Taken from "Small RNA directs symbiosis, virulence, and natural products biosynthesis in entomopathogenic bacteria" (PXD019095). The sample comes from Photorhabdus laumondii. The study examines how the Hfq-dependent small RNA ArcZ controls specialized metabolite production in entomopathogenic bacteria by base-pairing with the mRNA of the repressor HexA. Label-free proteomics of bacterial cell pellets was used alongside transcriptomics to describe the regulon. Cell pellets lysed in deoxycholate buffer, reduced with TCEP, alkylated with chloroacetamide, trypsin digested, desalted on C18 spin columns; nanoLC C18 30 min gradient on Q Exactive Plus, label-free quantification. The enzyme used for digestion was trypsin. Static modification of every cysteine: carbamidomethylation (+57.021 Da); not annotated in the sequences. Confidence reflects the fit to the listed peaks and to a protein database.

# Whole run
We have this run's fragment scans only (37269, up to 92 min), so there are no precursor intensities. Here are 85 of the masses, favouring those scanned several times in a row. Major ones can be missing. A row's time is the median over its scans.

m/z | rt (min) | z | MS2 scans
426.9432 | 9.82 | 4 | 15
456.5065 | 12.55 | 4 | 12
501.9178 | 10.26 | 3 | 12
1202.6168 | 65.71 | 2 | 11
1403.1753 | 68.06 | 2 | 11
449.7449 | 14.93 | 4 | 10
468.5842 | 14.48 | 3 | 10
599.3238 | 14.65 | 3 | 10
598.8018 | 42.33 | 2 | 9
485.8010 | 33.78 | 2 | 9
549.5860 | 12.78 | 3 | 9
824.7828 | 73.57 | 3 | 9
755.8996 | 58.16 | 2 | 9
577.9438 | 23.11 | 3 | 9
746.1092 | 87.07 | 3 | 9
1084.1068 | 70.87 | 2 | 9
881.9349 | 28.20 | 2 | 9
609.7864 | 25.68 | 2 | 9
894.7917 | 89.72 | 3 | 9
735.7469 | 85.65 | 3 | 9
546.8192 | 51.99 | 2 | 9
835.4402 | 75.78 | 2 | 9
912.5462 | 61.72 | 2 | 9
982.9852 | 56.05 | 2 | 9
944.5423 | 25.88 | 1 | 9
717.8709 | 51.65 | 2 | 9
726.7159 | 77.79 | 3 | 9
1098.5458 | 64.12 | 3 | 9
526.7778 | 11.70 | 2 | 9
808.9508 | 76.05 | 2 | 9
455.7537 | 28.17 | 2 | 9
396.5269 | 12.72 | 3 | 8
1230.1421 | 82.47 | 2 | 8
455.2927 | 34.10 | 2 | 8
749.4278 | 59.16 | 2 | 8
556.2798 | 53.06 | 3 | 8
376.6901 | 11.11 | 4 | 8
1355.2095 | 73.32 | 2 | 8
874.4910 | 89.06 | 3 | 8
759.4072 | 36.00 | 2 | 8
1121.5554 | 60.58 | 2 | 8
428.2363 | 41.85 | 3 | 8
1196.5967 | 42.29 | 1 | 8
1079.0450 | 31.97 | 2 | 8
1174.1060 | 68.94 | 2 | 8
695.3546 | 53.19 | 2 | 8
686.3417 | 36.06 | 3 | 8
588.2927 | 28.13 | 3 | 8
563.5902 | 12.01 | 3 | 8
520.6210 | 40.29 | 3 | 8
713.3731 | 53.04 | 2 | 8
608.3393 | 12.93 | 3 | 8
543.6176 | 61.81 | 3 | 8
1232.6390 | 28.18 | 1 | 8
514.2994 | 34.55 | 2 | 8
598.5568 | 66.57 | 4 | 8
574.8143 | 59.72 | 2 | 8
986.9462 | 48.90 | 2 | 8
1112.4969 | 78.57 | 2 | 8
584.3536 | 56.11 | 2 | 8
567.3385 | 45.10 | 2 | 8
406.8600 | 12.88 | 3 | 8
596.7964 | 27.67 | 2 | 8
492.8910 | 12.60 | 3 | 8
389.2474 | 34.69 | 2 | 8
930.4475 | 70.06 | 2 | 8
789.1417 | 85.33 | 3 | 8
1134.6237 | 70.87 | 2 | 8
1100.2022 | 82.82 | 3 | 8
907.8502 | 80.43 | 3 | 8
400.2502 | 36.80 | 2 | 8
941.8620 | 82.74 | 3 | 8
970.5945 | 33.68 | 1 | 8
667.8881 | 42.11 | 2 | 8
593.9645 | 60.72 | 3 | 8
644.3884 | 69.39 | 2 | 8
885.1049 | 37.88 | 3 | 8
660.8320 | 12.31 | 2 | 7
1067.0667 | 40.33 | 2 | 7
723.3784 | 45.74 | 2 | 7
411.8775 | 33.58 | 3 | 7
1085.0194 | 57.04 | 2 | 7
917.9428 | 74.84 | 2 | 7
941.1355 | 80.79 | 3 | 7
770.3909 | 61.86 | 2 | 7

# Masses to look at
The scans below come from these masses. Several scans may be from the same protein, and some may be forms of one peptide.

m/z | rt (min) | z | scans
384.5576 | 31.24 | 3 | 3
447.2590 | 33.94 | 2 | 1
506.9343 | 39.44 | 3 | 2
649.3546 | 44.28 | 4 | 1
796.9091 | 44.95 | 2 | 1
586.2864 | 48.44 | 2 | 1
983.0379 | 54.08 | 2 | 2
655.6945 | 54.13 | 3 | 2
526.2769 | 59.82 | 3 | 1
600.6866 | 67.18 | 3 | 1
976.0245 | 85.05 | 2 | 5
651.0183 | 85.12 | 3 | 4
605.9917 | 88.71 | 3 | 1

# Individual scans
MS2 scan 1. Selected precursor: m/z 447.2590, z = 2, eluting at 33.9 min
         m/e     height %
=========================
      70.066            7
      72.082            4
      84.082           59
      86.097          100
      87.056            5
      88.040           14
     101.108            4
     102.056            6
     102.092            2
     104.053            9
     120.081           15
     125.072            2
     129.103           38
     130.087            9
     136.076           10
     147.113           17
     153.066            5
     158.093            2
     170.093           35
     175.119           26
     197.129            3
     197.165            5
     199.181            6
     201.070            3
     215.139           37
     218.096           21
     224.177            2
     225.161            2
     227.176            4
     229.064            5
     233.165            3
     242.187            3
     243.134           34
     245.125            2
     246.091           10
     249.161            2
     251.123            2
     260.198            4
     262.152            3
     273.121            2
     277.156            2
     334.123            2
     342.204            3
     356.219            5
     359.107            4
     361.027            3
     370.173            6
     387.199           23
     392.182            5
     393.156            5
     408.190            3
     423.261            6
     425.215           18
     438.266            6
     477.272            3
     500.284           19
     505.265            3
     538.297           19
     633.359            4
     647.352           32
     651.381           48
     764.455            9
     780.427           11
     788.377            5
Suggested sequence: LELIYSR
Confidence in the match: 0.99
Alternatives: none close
Source protein: Uncharacterized protein (GPY51_03195, A0A6L9JGF0)
Ions assigned: 86.097 immonium L/I; 102.056 immonium E; 136.076 immonium Y; 158.093 y1-NH3; 175.119 y1; 199.181 int. LI-CO; 215.139 a2; 227.176 int. LI; 243.134 b2; 245.125 y2-NH3; 249.161 int. IY-CO; 262.152 y2; 277.156 int. IY; 356.219 b3; 408.190 y3-NH3; 425.215 y3; 477.272 int. LIYS; 538.297 y4; 651.381 y5; 780.427 y6
Another precursor seems to contribute: NMFLPDR (2+, m/z 446.72): 246.091 b2; 387.199 y3; 393.156 b3; 500.284 y4; 647.352 y5

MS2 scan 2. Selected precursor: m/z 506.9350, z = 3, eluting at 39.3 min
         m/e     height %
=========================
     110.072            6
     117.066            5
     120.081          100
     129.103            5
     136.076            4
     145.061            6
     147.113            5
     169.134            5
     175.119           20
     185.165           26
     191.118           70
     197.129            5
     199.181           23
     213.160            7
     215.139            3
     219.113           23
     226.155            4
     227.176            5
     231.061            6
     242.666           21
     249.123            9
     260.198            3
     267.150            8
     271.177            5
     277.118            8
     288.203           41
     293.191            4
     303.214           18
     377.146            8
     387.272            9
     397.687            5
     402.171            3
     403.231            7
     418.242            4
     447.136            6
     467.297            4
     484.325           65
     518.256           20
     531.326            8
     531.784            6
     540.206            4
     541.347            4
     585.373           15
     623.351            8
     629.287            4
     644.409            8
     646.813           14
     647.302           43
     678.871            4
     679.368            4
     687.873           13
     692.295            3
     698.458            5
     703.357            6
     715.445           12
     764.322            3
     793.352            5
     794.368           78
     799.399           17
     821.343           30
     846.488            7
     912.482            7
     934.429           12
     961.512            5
Suggested sequence: GSEDRFEITPVIR
Confidence in the match: 0.99
Alternatives: none close
Source protein: DUF4194 domain-containing protein (GPY51_12590, A0A6L9JPA3)
Ions assigned: 117.066 a2; 120.081 immonium F; 145.061 b2; 169.134 int. PV-CO; 175.119 y1; 185.165 int. VI-CO; 197.129 int. PV; 213.160 int. VI; 215.139 int. IT; 242.666 y4²⁺; 249.123 int. FE-CO; 271.177 y2-NH3; 277.118 int. FE; 288.203 y2; 293.191 y5²⁺; 387.272 y3; 402.171 b7-H2O²⁺; 467.297 y4-NH3; 484.325 y4; 585.373 y5; 623.351 y10²⁺; 678.871 y11-H2O²⁺; 679.368 y11-H2O²⁺ isotope; 687.873 y11²⁺; 692.295 b6; 698.458 y6; 793.352 a7; 821.343 b7; 934.429 b8

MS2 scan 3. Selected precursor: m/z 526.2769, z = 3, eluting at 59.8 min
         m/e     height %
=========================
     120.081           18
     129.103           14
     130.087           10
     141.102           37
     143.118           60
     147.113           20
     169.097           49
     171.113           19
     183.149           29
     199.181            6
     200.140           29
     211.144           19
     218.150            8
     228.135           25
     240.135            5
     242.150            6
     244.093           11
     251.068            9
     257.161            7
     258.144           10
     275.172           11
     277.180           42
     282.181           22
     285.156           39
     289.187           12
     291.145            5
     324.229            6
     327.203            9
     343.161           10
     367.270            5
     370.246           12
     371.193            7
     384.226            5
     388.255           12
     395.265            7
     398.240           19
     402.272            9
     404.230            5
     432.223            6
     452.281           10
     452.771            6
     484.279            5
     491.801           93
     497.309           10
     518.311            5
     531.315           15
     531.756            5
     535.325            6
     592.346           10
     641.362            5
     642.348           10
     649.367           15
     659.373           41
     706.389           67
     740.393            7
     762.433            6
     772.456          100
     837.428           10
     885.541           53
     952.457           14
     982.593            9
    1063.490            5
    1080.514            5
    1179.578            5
Suggested sequence: GINIVQDMGGGFLQK
Confidence in the match: 0.99
Alternatives: none close
Source protein: PTS mannose transporter subunit IID (manZ, A0A6L9JXA6)
Ions assigned: 120.081 immonium F; 129.103 y1-H2O; 130.087 y1-NH3; 143.118 a2; 147.113 y1; 171.113 b2; 257.161 a3; 258.144 y2-NH3; 275.172 y2; 285.156 b3; 327.203 int. NIV; 343.161 int. VQD; 370.246 y3-H2O; 388.255 y3; 398.240 b4; 497.309 b5; 531.756 y10-H2O²⁺; 535.325 y4; 592.346 y5; 649.367 y6; 706.389 y7; 740.393 b7; 837.428 y8; 952.457 y9; 1063.490 y10-NH3; 1080.514 y10; 1179.578 y11

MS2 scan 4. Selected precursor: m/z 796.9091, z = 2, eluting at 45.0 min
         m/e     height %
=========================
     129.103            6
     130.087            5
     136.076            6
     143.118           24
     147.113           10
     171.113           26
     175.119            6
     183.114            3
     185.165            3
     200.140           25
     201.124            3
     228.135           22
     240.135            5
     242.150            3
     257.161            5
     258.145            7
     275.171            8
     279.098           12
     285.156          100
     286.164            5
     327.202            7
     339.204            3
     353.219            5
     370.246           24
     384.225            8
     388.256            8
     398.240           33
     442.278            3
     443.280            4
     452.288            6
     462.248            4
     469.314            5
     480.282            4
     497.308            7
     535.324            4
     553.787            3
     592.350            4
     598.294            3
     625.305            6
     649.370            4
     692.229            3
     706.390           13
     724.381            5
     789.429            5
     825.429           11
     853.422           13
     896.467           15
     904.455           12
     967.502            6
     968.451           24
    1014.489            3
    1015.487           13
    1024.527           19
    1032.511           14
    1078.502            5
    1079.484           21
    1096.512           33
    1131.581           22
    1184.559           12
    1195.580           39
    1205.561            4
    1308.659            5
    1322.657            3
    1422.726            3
Relative to scan 3, the neutral mass is about 15.99 Da heavier. Shared peaks include that scan's b5, y1, y2, y3, y4, y5, y6 and y7. Shifted by that mass: that scan's y8 to 853.422, y9 to 968.451, y10 to 1096.512, y11 to 1195.580.
Suggested sequence: GINIVQDM[+15.9949]GGGFLQK
Confidence in the match: 0.99
Alternatives: none close
Source protein: PTS mannose transporter subunit IID (manZ, A0A6L9JXA6)
Ions assigned: 129.103 y1-H2O; 130.087 y1-NH3; 143.118 a2; 147.113 y1; 171.113 b2; 200.140 int. IN-CO; 228.135 int. IN; 242.150 int. LQ; 257.161 a3; 258.145 y2-NH3; 275.171 y2; 285.156 b3; 286.164 b3 isotope; 327.202 int. NIV; 370.246 y3-H2O; 388.256 y3; 398.240 b4; 469.314 a5; 480.282 b5-NH3; 497.308 b5; 535.324 y4; 592.350 y5; 598.294 y11²⁺; 649.370 y6; 706.390 y7; 789.429 y8-CH4SO; 853.422 y8; 904.455 y9-CH4SO; 968.451 y9; 1032.511 y10-CH4SO; 1078.502 y10-H2O; 1079.484 y10-NH3; 1096.512 y10; 1131.581 y11-CH4SO; 1195.580 y11; 1205.561 b12; 1308.659 y12

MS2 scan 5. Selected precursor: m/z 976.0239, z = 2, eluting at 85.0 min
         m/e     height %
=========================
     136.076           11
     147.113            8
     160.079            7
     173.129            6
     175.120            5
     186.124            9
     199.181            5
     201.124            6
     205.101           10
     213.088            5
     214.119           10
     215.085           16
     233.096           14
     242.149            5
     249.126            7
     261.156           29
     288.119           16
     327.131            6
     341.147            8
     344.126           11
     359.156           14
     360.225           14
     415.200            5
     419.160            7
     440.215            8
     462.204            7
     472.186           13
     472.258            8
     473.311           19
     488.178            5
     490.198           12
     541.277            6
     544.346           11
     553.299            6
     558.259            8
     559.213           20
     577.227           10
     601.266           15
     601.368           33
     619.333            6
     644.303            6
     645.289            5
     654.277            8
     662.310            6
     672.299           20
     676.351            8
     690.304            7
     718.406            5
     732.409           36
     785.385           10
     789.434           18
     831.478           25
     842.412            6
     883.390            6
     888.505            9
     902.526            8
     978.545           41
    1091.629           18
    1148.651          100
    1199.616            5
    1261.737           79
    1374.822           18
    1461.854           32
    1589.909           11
Suggested sequence: MTEGASILGLFVMGALVNK
Confidence in the match: 0.99
Alternatives: none close
Source protein: PTS mannose transporter subunit IID (manZ, A0A6L9JXA6)
Ions assigned: 147.113 y1; 173.129 int. SI-CO; 186.124 int. VN-CO; 201.124 int. SI; 205.101 a2; 214.119 int. VN; 215.085 b2-H2O; 233.096 b2; 242.149 int. GAL; 261.156 y2; 288.119 int. TEG; 344.126 b3-H2O; 359.156 int. TEGA; 360.225 y3; 419.160 b4; 462.204 a5; 472.186 b5-H2O; 473.311 y4; 490.198 b5; 544.346 y5; 559.213 b6-H2O; 577.227 b6; 601.368 y6; 672.299 b7-H2O; 732.409 y7; 785.385 b8-H2O; 831.478 y8; 842.412 b9-H2O; 978.545 y9; 1091.629 y10; 1148.651 y11; 1261.737 y12; 1374.822 y13; 1461.854 y14; 1589.909 y16

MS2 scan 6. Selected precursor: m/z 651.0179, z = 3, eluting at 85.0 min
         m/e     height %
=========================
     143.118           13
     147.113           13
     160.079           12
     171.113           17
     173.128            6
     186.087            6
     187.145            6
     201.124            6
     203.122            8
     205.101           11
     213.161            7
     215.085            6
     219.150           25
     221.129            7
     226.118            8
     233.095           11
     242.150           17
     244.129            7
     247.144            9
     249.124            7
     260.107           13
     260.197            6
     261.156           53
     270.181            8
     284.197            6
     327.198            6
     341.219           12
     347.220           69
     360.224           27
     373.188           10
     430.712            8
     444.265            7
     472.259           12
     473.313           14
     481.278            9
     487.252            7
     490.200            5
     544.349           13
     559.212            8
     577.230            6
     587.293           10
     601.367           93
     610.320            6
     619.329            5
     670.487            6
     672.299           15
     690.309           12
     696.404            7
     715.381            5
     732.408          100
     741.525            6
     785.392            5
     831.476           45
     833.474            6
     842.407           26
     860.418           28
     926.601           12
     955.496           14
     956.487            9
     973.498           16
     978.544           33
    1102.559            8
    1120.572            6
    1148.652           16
The same neutral mass as scan 5, at another charge and at about the same time. The peaks in common include that scan's y3, y4, y5, y6, y7, y8, y9 and y11.
Suggested sequence: MTEGASILGLFVMGALVNK
Confidence in the match: 0.99
Alternatives: none close
Source protein: PTS mannose transporter subunit IID (manZ, A0A6L9JXA6)
Ions assigned: 143.118 int. LG-CO; 147.113 y1; 171.113 int. LG; 173.128 int. SI-CO; 201.124 int. SI; 205.101 a2; 213.161 int. LV; 215.085 b2-H2O; 219.150 int. FV-CO; 233.095 b2; 242.150 int. GAL; 244.129 y2-NH3; 247.144 int. FV; 260.107 int. MGA; 261.156 y2; 284.197 int. ILG; 327.198 int. LVN; 341.219 int. GALV; 360.224 y3; 373.188 int. MGAL; 473.313 y4; 490.200 b5; 544.349 y5; 559.212 b6-H2O; 577.230 b6; 601.367 y6; 672.299 b7-H2O; 690.309 b7; 715.381 y7-NH3; 732.408 y7; 785.392 b8-H2O; 831.476 y8; 842.407 b9-H2O; 860.418 b9; 955.496 b10-H2O; 956.487 b10-H2O isotope; 973.498 b10; 978.544 y9; 1102.559 b11-H2O; 1120.572 b11; 1148.652 y11

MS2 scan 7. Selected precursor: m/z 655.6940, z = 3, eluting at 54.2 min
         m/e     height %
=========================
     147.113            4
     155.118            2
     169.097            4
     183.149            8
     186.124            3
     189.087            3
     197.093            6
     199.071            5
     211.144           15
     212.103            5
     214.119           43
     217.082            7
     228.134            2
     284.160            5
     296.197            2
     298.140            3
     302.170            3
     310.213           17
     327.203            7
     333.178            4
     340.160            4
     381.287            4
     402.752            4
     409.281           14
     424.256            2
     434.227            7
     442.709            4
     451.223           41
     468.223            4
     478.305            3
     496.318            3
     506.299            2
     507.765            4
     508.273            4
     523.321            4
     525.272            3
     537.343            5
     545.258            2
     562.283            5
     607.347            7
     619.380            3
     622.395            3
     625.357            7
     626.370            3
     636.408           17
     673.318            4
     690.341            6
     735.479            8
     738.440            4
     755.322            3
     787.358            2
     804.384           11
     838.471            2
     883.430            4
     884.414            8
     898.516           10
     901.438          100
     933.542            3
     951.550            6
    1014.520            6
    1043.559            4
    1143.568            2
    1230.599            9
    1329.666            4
Suggested sequence: VNIPLVVSEIPNQQTGEK
Confidence in the match: 0.99
Alternatives: none close
Source protein: PTS mannose transporter subunit IID (manZ, A0A6L9JXA6)
Ions assigned: 147.113 y1; 183.149 int. IP-CO; 186.124 a2; 189.087 int. SE-CO; 197.093 b2-NH3; 199.071 int. SE-H2O; 211.144 int. IP; 212.103 int. PN; 214.119 b2; 217.082 int. SE; 228.134 int. NI; 310.213 int. PLV; 327.203 b3; 333.178 y3; 340.160 int. PNQ; 409.281 int. PLVV; 424.256 b4; 434.227 y4; 442.709 y8-NH3²⁺; 451.223 y8²⁺; 468.223 int. PNQQ; 496.318 int. PLVVS; 507.765 y9²⁺; 508.273 y9²⁺ isotope; 537.343 b5; 545.258 y5-NH3; 562.283 y5; 619.380 b6-NH3; 625.357 int. PLVVSE; 626.370 int. PLVVSE isotope; 636.408 b6; 673.318 y6-NH3; 690.341 y6; 735.479 b7; 787.358 y7-NH3; 804.384 y7; 883.430 y8-H2O; 884.414 y8-NH3; 901.438 y8; 933.542 b9-H2O; 951.550 b9; 1014.520 y9; 1143.568 y10; 1230.599 y11; 1329.666 y12

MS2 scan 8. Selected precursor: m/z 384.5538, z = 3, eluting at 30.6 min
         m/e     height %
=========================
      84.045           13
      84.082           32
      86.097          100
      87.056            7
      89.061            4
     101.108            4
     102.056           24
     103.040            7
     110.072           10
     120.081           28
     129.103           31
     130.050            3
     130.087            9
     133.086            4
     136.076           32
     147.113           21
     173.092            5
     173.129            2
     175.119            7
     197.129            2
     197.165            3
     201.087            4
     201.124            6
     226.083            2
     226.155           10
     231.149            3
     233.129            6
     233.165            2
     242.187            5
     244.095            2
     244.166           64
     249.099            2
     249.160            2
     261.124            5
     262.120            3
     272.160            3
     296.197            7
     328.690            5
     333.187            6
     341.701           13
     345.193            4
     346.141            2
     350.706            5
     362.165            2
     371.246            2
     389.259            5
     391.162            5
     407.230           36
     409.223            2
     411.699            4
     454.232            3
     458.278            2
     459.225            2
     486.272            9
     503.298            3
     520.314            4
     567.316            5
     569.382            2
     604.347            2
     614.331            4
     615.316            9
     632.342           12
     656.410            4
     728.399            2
Suggested sequence: KLFNEIYPK
Confidence in the match: 0.99
Alternatives: none close
Source protein: Uncharacterized protein (GPY51_03195, A0A6L9JGF0)
Ions assigned: 84.045 immonium E-H2O; 84.082 immonium K-NH3; 86.097 immonium L/I; 87.056 immonium N; 101.108 a1; 102.056 immonium E; 120.081 immonium F; 129.103 y1-H2O; 130.087 y1-NH3; 136.076 immonium Y; 147.113 y1; 226.083 int. NE-H2O; 226.155 y2-H2O; 233.129 int. YP-CO; 242.187 b2; 244.095 int. NE; 244.166 y2; 261.124 int. YP; 262.120 int. FN; 371.246 b3-H2O; 389.259 b3; 391.162 int. FNE; 407.230 y3; 486.272 b4-NH3; 503.298 b4; 520.314 y4; 604.347 a5; 614.331 b5-H2O; 615.316 b5-NH3; 632.342 b5; 728.399 b6-NH3

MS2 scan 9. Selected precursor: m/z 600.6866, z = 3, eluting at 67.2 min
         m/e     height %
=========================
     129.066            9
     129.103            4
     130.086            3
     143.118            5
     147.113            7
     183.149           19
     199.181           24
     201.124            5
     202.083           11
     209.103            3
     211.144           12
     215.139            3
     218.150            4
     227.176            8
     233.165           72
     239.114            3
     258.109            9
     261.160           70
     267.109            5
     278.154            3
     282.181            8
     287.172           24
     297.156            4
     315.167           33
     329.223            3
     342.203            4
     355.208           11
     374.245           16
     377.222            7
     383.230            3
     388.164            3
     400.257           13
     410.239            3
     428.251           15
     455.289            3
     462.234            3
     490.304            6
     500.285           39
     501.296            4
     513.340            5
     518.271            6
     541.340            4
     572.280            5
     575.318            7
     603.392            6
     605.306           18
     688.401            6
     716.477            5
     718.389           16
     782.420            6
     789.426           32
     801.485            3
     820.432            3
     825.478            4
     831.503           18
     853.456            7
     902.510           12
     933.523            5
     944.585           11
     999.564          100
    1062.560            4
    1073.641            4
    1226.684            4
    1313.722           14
Suggested sequence: LFIISGGIPLALSYHAK
Confidence in the match: 0.99
Alternatives: none close
Source protein: Uncharacterized protein (GPY51_03195, A0A6L9JGF0)
Ions assigned: 129.103 y1-H2O; 130.086 y1-NH3; 147.113 y1; 183.149 int. IP-CO; 199.181 int. II-CO; 201.124 y2-NH3; 202.083 int. SGG; 209.103 int. HA; 211.144 int. IP; 218.150 y2; 227.176 int. II; 233.165 a2; 261.160 b2; 282.181 int. PLA; 315.167 int. ISGG; 355.208 y3; 374.245 b3; 388.164 int. SYH; 500.285 y9²⁺; 518.271 y4; 605.306 y5; 688.401 b7; 718.389 y6; 789.426 y7; 801.485 b8; 902.510 y8; 999.564 y9; 1226.684 y12; 1313.722 y13

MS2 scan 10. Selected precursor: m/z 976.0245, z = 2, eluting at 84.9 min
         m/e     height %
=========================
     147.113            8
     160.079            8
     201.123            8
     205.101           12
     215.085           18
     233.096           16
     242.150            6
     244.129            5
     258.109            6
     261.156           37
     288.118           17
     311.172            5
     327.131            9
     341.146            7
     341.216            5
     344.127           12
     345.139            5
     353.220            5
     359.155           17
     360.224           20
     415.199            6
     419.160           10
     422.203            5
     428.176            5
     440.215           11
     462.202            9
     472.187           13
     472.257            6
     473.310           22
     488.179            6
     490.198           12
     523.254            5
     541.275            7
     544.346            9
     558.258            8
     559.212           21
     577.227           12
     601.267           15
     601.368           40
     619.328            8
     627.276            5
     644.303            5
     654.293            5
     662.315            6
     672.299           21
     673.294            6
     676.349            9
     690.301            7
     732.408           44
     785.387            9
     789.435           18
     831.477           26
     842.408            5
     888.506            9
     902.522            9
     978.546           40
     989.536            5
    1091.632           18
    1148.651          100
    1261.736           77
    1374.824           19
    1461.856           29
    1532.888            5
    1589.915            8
The same precursor as scan 5 and at about the same time. The peaks in common include scan 5's y8, y9, y10, y11, y12, y13, y14 and y16.
Suggested sequence: MTEGASILGLFVMGALVNK
Confidence in the match: 0.99
Alternatives: none close
Source protein: PTS mannose transporter subunit IID (manZ, A0A6L9JXA6)
Ions assigned: 147.113 y1; 201.123 int. SI; 205.101 a2; 215.085 b2-H2O; 233.096 b2; 242.150 int. GAL; 244.129 y2-NH3; 258.109 int. EGA; 261.156 y2; 288.118 int. TEG; 341.216 int. GALV; 344.127 b3-H2O; 345.139 int. EGAS; 359.155 int. TEGA; 360.224 y3; 419.160 b4; 462.202 a5; 472.187 b5-H2O; 473.310 y4; 490.198 b5; 544.346 y5; 577.227 b6; 601.368 y6; 672.299 b7-H2O; 673.294 b7-H2O isotope; 732.408 y7; 785.387 b8-H2O; 831.477 y8; 842.408 b9-H2O; 978.546 y9; 1091.632 y10; 1148.651 y11; 1261.736 y12; 1374.824 y13; 1461.856 y14; 1532.888 y15; 1589.915 y16

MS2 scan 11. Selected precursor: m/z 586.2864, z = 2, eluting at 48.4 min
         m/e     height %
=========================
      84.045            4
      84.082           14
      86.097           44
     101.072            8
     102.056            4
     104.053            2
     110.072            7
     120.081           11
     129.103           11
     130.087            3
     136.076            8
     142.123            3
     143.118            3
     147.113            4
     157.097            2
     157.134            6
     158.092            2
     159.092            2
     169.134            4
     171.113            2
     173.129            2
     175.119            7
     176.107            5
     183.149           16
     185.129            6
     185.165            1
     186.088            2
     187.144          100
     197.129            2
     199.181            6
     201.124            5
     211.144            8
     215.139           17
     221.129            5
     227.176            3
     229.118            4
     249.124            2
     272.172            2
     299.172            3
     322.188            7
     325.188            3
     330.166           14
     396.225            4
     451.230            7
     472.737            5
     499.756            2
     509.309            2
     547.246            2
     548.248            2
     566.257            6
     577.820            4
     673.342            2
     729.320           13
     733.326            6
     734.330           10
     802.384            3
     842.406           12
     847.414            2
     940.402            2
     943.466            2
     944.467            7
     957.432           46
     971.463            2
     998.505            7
Suggested sequence: TIDLYDEFR
Confidence in the match: 0.99
Alternatives: none close
Source protein: Uncharacterized protein (GPY51_03195, A0A6L9JGF0)
Ions assigned: 84.045 immonium E-H2O; 86.097 immonium L/I; 102.056 immonium E; 120.081 immonium F; 136.076 immonium Y; 158.092 y1-NH3; 175.119 y1; 187.144 a2; 197.129 b2-H2O; 201.124 int. ID-CO; 215.139 b2; 229.118 int. ID; 322.188 y2; 330.166 b3; 451.230 y3; 548.248 y4-H2O; 566.257 y4; 729.320 y5; 842.406 y6; 940.402 y7-NH3; 957.432 y7

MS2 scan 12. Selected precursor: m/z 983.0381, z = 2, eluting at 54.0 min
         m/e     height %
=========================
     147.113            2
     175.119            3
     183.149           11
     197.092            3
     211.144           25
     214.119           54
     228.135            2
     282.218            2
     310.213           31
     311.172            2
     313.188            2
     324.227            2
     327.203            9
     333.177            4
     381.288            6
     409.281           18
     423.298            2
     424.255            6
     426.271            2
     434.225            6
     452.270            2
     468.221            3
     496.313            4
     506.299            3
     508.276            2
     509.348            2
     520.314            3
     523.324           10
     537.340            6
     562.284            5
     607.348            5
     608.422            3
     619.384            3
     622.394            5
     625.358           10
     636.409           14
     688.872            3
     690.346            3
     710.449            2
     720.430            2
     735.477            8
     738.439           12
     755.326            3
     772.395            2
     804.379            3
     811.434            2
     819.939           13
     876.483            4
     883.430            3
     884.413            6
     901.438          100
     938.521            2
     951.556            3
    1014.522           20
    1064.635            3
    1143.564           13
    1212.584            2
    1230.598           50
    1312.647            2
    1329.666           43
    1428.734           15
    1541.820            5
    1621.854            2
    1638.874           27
The same neutral mass as scan 7, at another charge and at about the same time. Recurring here: scan 7's y5, y6, y7, y8, y9, y10, y11 and y12.
Suggested sequence: VNIPLVVSEIPNQQTGEK
Confidence in the match: 0.99
Alternatives: none close
Source protein: PTS mannose transporter subunit IID (manZ, A0A6L9JXA6)
Ions assigned: 147.113 y1; 183.149 int. IP-CO; 197.092 b2-NH3; 211.144 int. IP; 214.119 b2; 228.135 int. NI; 310.213 int. PLV; 324.227 int. IPL; 327.203 b3; 333.177 y3; 409.281 int. PLVV; 423.298 int. IPLV; 424.255 b4; 434.225 y4; 468.221 int. PNQQ; 496.313 int. PLVVS; 509.348 a5; 520.314 b5-NH3; 537.340 b5; 562.284 y5; 608.422 a6; 619.384 b6-NH3; 625.358 int. PLVVSE; 636.409 b6; 690.346 y6; 735.477 b7; 804.379 y7; 819.939 y15²⁺; 876.483 y16²⁺; 883.430 y8-H2O; 884.413 y8-NH3; 901.438 y8; 951.556 b9; 1014.522 y9; 1064.635 b10; 1143.564 y10; 1212.584 y11-H2O; 1230.598 y11; 1312.647 y12-NH3; 1329.666 y12; 1428.734 y13; 1541.820 y14; 1621.854 y15-NH3; 1638.874 y15

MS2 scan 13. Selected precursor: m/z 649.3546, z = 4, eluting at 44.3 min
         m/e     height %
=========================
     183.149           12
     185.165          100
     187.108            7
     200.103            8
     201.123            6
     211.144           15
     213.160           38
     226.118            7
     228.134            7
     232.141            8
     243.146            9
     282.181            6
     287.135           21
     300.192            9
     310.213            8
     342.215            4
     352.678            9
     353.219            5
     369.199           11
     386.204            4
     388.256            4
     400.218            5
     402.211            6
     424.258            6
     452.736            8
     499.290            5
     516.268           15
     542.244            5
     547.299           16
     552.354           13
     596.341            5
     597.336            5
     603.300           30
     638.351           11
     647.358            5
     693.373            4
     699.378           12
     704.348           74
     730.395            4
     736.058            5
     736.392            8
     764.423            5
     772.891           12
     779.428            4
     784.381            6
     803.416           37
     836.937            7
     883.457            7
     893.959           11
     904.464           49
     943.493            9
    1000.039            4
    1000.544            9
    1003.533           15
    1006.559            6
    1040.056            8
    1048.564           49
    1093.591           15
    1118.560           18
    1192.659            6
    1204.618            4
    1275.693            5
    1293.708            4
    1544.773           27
Suggested sequence: LVSAQPLVNKPDTLDVTVTSFHGR
Confidence in the match: 0.99
Alternatives: none close
Source protein: Membrane integrity-associated transporter subunit PqiC (pqiC, A0A6L9JH25)
Ions assigned: 183.149 int. PL-CO; 185.165 a2; 187.108 int. VS; 200.103 int. AQ; 201.123 int. VT; 211.144 int. PL; 213.160 b2; 226.118 int. QP; 232.141 y2; 243.146 int. NK; 282.181 b3-H2O; 287.135 int. SAQ; 300.192 b3; 310.213 int. PLV; 342.215 int. VNK; 352.678 y6²⁺; 353.219 b4-H2O; 369.199 y3; 386.204 int. VSAQ; 402.211 y7²⁺; 424.258 int. PLVN; 452.736 y8²⁺; 499.290 b5; 516.268 y4; 542.244 int. PDTLD; 552.354 int. PLVNK; 596.341 b6; 603.300 y5; 699.378 y19³⁺; 704.348 y6; 772.891 y14²⁺; 803.416 y7; 836.937 y15²⁺; 893.959 y16²⁺; 904.464 y8; 943.493 y17²⁺; 1000.039 y18²⁺; 1000.544 y18²⁺ isotope; 1003.533 y9; 1048.564 y19²⁺; 1118.560 y10; 1544.773 y14

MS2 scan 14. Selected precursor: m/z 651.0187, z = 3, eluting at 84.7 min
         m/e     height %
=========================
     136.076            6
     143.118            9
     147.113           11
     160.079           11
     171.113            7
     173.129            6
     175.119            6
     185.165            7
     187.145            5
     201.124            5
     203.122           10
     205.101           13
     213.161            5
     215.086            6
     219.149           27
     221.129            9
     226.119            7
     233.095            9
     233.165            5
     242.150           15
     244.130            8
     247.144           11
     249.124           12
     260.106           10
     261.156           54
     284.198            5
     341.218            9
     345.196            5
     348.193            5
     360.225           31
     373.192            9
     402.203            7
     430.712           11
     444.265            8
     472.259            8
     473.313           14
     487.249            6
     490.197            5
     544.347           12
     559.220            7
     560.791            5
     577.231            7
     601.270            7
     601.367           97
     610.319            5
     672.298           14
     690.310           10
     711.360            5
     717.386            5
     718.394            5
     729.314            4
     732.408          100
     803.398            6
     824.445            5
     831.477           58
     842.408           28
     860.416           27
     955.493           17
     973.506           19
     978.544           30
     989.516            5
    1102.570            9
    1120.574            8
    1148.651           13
The same neutral mass as scan 10, at another charge and at about the same time. Shared peaks include scan 10's y3, y4, y5, y6, y7, y8, y9 and y11.
Suggested sequence: MTEGASILGLFVMGALVNK
Confidence in the match: 0.99
Alternatives: none close
Source protein: PTS mannose transporter subunit IID (manZ, A0A6L9JXA6)
Ions assigned: 143.118 int. LG-CO; 147.113 y1; 171.113 int. LG; 173.129 int. SI-CO; 185.165 int. LV-CO; 201.124 int. SI; 205.101 a2; 213.161 int. LV; 215.086 b2-H2O; 219.149 int. FV-CO; 233.095 b2; 242.150 int. GAL; 244.130 y2-NH3; 247.144 int. FV; 260.106 int. MGA; 261.156 y2; 284.198 int. ILG; 341.218 int. GALV; 360.225 y3; 373.192 int. MGAL; 473.313 y4; 490.197 b5; 544.347 y5; 559.220 b6-H2O; 577.231 b6; 601.367 y6; 672.298 b7-H2O; 690.310 b7; 732.408 y7; 803.398 b8; 831.477 y8; 842.408 b9-H2O; 860.416 b9; 955.493 b10-H2O; 973.506 b10; 978.544 y9; 1102.570 b11-H2O; 1120.574 b11; 1148.651 y11

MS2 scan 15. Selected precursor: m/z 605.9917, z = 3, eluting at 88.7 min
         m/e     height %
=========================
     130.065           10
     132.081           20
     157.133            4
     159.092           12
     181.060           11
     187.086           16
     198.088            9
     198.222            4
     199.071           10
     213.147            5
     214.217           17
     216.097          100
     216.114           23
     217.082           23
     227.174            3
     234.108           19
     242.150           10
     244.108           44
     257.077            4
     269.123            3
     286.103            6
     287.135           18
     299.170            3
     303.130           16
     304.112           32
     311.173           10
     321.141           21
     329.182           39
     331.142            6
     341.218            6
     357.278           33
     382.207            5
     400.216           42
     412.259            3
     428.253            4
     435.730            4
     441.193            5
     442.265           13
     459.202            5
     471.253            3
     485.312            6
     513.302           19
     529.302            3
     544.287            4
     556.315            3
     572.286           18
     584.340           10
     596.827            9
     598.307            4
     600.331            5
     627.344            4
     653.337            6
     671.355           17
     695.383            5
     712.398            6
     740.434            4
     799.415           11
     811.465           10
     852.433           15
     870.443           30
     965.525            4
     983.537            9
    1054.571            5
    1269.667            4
Suggested sequence: GWSQLVQAIASQLISQS
Confidence in the match: 0.99
Alternatives: none close
Source protein: Membrane integrity-associated transporter subunit PqiC (pqiC, A0A6L9JH25)
Ions assigned: 159.092 immonium W; 216.097 y2-H2O; 216.114 a2; 217.082 y2-NH3; 227.174 int. LI; 234.108 y2; 242.150 int. QL; 244.108 b2; 269.123 int. ASQ-H2O; 287.135 int. ASQ; 299.170 int. VQA; 303.130 y3-H2O; 304.112 y3-NH3; 311.173 int. SQL-H2O; 321.141 y3; 329.182 int. SQL; 331.142 b3; 341.218 int. QLV; 400.216 int. IASQ; 412.259 int. LVQA; 428.253 int. SQLV; 441.193 b4-H2O; 442.265 int. SQLI; 459.202 b4; 529.302 y5-H2O; 544.287 a5; 572.286 b5; 653.337 b6-H2O; 671.355 b6; 799.415 b7; 852.433 b8-H2O; 870.443 b8; 965.525 b9-H2O; 983.537 b9; 1054.571 b10; 1269.667 b12

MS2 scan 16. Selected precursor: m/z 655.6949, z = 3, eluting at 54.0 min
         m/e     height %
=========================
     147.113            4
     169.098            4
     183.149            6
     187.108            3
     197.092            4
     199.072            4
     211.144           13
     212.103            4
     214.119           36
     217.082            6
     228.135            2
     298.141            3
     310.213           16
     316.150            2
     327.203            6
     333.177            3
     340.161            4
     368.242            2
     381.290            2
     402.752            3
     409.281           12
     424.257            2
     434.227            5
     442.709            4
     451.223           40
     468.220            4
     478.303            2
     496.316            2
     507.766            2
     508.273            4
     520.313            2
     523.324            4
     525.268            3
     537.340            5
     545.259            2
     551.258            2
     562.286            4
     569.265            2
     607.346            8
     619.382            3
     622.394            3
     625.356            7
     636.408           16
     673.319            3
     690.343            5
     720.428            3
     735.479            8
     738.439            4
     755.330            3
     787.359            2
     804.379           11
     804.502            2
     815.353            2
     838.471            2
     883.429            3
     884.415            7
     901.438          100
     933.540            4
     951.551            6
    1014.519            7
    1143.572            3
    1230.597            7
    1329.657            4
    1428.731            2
The same neutral mass as scan 12, at another charge and at about the same time. Shared peaks include that scan's y6, y7, y8, y9, y10, y11, y12 and y13.
Suggested sequence: VNIPLVVSEIPNQQTGEK
Confidence in the match: 0.99
Alternatives: none close
Source protein: PTS mannose transporter subunit IID (manZ, A0A6L9JXA6)
Ions assigned: 147.113 y1; 169.098 int. VS-H2O; 183.149 int. IP-CO; 187.108 int. VS; 197.092 b2-NH3; 199.072 int. SE-H2O; 211.144 int. IP; 212.103 int. PN; 214.119 b2; 217.082 int. SE; 228.135 int. NI; 310.213 int. PLV; 316.150 y3-NH3; 327.203 b3; 333.177 y3; 340.161 int. PNQ; 409.281 int. PLVV; 424.257 b4; 434.227 y4; 442.709 y8-NH3²⁺; 451.223 y8²⁺; 468.220 int. PNQQ; 496.316 int. PLVVS; 507.766 y9²⁺; 520.313 b5-NH3; 537.340 b5; 545.259 y5-NH3; 562.286 y5; 569.265 int. PNQQT; 619.382 b6-NH3; 625.356 int. PLVVSE; 636.408 b6; 673.319 y6-NH3; 690.343 y6; 735.479 b7; 787.359 y7-NH3; 804.379 y7; 804.502 b8-H2O; 883.429 y8-H2O; 884.415 y8-NH3; 901.438 y8; 933.540 b9-H2O; 951.551 b9; 1014.519 y9; 1143.572 y10; 1230.597 y11; 1329.657 y12; 1428.731 y13

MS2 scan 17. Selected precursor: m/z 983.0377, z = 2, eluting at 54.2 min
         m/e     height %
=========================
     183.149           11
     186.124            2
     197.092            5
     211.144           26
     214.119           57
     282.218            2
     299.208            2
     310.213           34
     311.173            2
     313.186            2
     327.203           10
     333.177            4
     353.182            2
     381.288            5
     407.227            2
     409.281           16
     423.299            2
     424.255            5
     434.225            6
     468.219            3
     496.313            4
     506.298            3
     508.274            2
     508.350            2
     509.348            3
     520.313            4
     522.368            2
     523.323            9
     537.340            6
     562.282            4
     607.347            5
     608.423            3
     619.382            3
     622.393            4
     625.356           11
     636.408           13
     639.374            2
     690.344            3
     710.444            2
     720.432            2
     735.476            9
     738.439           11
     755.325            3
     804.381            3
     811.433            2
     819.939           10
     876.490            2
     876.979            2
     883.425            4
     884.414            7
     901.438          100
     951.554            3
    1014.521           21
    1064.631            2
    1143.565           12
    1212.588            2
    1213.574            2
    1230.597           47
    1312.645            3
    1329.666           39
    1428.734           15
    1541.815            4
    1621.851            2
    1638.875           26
The same neutral mass as scan 7, at another charge and at about the same time. Recurring here: that scan's y5, y6, y7, y8, y9, y10, y11 and y12.
Suggested sequence: VNIPLVVSEIPNQQTGEK
Confidence in the match: 0.99
Alternatives: none close
Source protein: PTS mannose transporter subunit IID (manZ, A0A6L9JXA6)
Ions assigned: 183.149 int. IP-CO; 186.124 a2; 197.092 b2-NH3; 211.144 int. IP; 214.119 b2; 299.208 a3; 310.213 int. PLV; 327.203 b3; 333.177 y3; 407.227 b4-NH3; 409.281 int. PLVV; 423.299 int. IPLV; 424.255 b4; 434.225 y4; 468.219 int. PNQQ; 496.313 int. PLVVS; 509.348 a5; 520.313 b5-NH3; 537.340 b5; 562.282 y5; 619.382 b6-NH3; 625.356 int. PLVVSE; 636.408 b6; 690.344 y6; 735.476 b7; 804.381 y7; 811.433 y15-NH3²⁺; 819.939 y15²⁺; 883.425 y8-H2O; 884.414 y8-NH3; 901.438 y8; 951.554 b9; 1014.521 y9; 1064.631 b10; 1143.565 y10; 1212.588 y11-H2O; 1213.574 y11-NH3; 1230.597 y11; 1312.645 y12-NH3; 1329.666 y12; 1428.734 y13; 1541.815 y14; 1621.851 y15-NH3; 1638.875 y15

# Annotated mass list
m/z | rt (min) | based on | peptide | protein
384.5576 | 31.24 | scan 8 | KLFNEIYPK | Uncharacterized protein (A0A6L9JGF0)
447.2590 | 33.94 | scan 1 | LELIYSR | Uncharacterized protein (A0A6L9JGF0)
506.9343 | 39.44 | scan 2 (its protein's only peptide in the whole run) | GSEDRFEITPVIR | DUF4194 domain-containing protein (A0A6L9JPA3) (rests on one peptide)
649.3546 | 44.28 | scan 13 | LVSAQPLVNKPDTLDVTVTSFHGR | pqiC
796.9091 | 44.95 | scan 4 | GINIVQDM[+15.9949]GGGFLQK | manZ
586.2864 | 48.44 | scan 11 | TIDLYDEFR | Uncharacterized protein (A0A6L9JGF0)
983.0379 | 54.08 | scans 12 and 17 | VNIPLVVSEIPNQQTGEK | manZ
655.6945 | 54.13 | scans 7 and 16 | VNIPLVVSEIPNQQTGEK | manZ
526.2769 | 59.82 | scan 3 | GINIVQDMGGGFLQK | manZ
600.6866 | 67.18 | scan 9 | LFIISGGIPLALSYHAK | Uncharacterized protein (A0A6L9JGF0)
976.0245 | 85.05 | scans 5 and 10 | MTEGASILGLFVMGALVNK | manZ
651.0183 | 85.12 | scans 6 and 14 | MTEGASILGLFVMGALVNK | manZ
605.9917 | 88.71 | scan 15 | GWSQLVQAIASQLISQS | pqiC

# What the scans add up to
- Scans 1, 8, 9 and 11: 4 peptides of Uncharacterized protein (GPY51_03195, A0A6L9JGF0). These scans cover residues 132-138, 153-161, 202-218 and 242-250 of its 340 residues.
- Scans 3, 4, 5, 6, 7, 10, 12, 14, 16 and 17: 3 peptides of PTS mannose transporter subunit IID (manZ, A0A6L9JXA6). These scans cover residues 180-213 and 217-234 of its 291 residues.
- Scans 13 and 15: 2 peptides of Membrane integrity-associated transporter subunit PqiC (pqiC, A0A6L9JH25). These scans cover residues 103-126 and 171-187 of its 187 residues.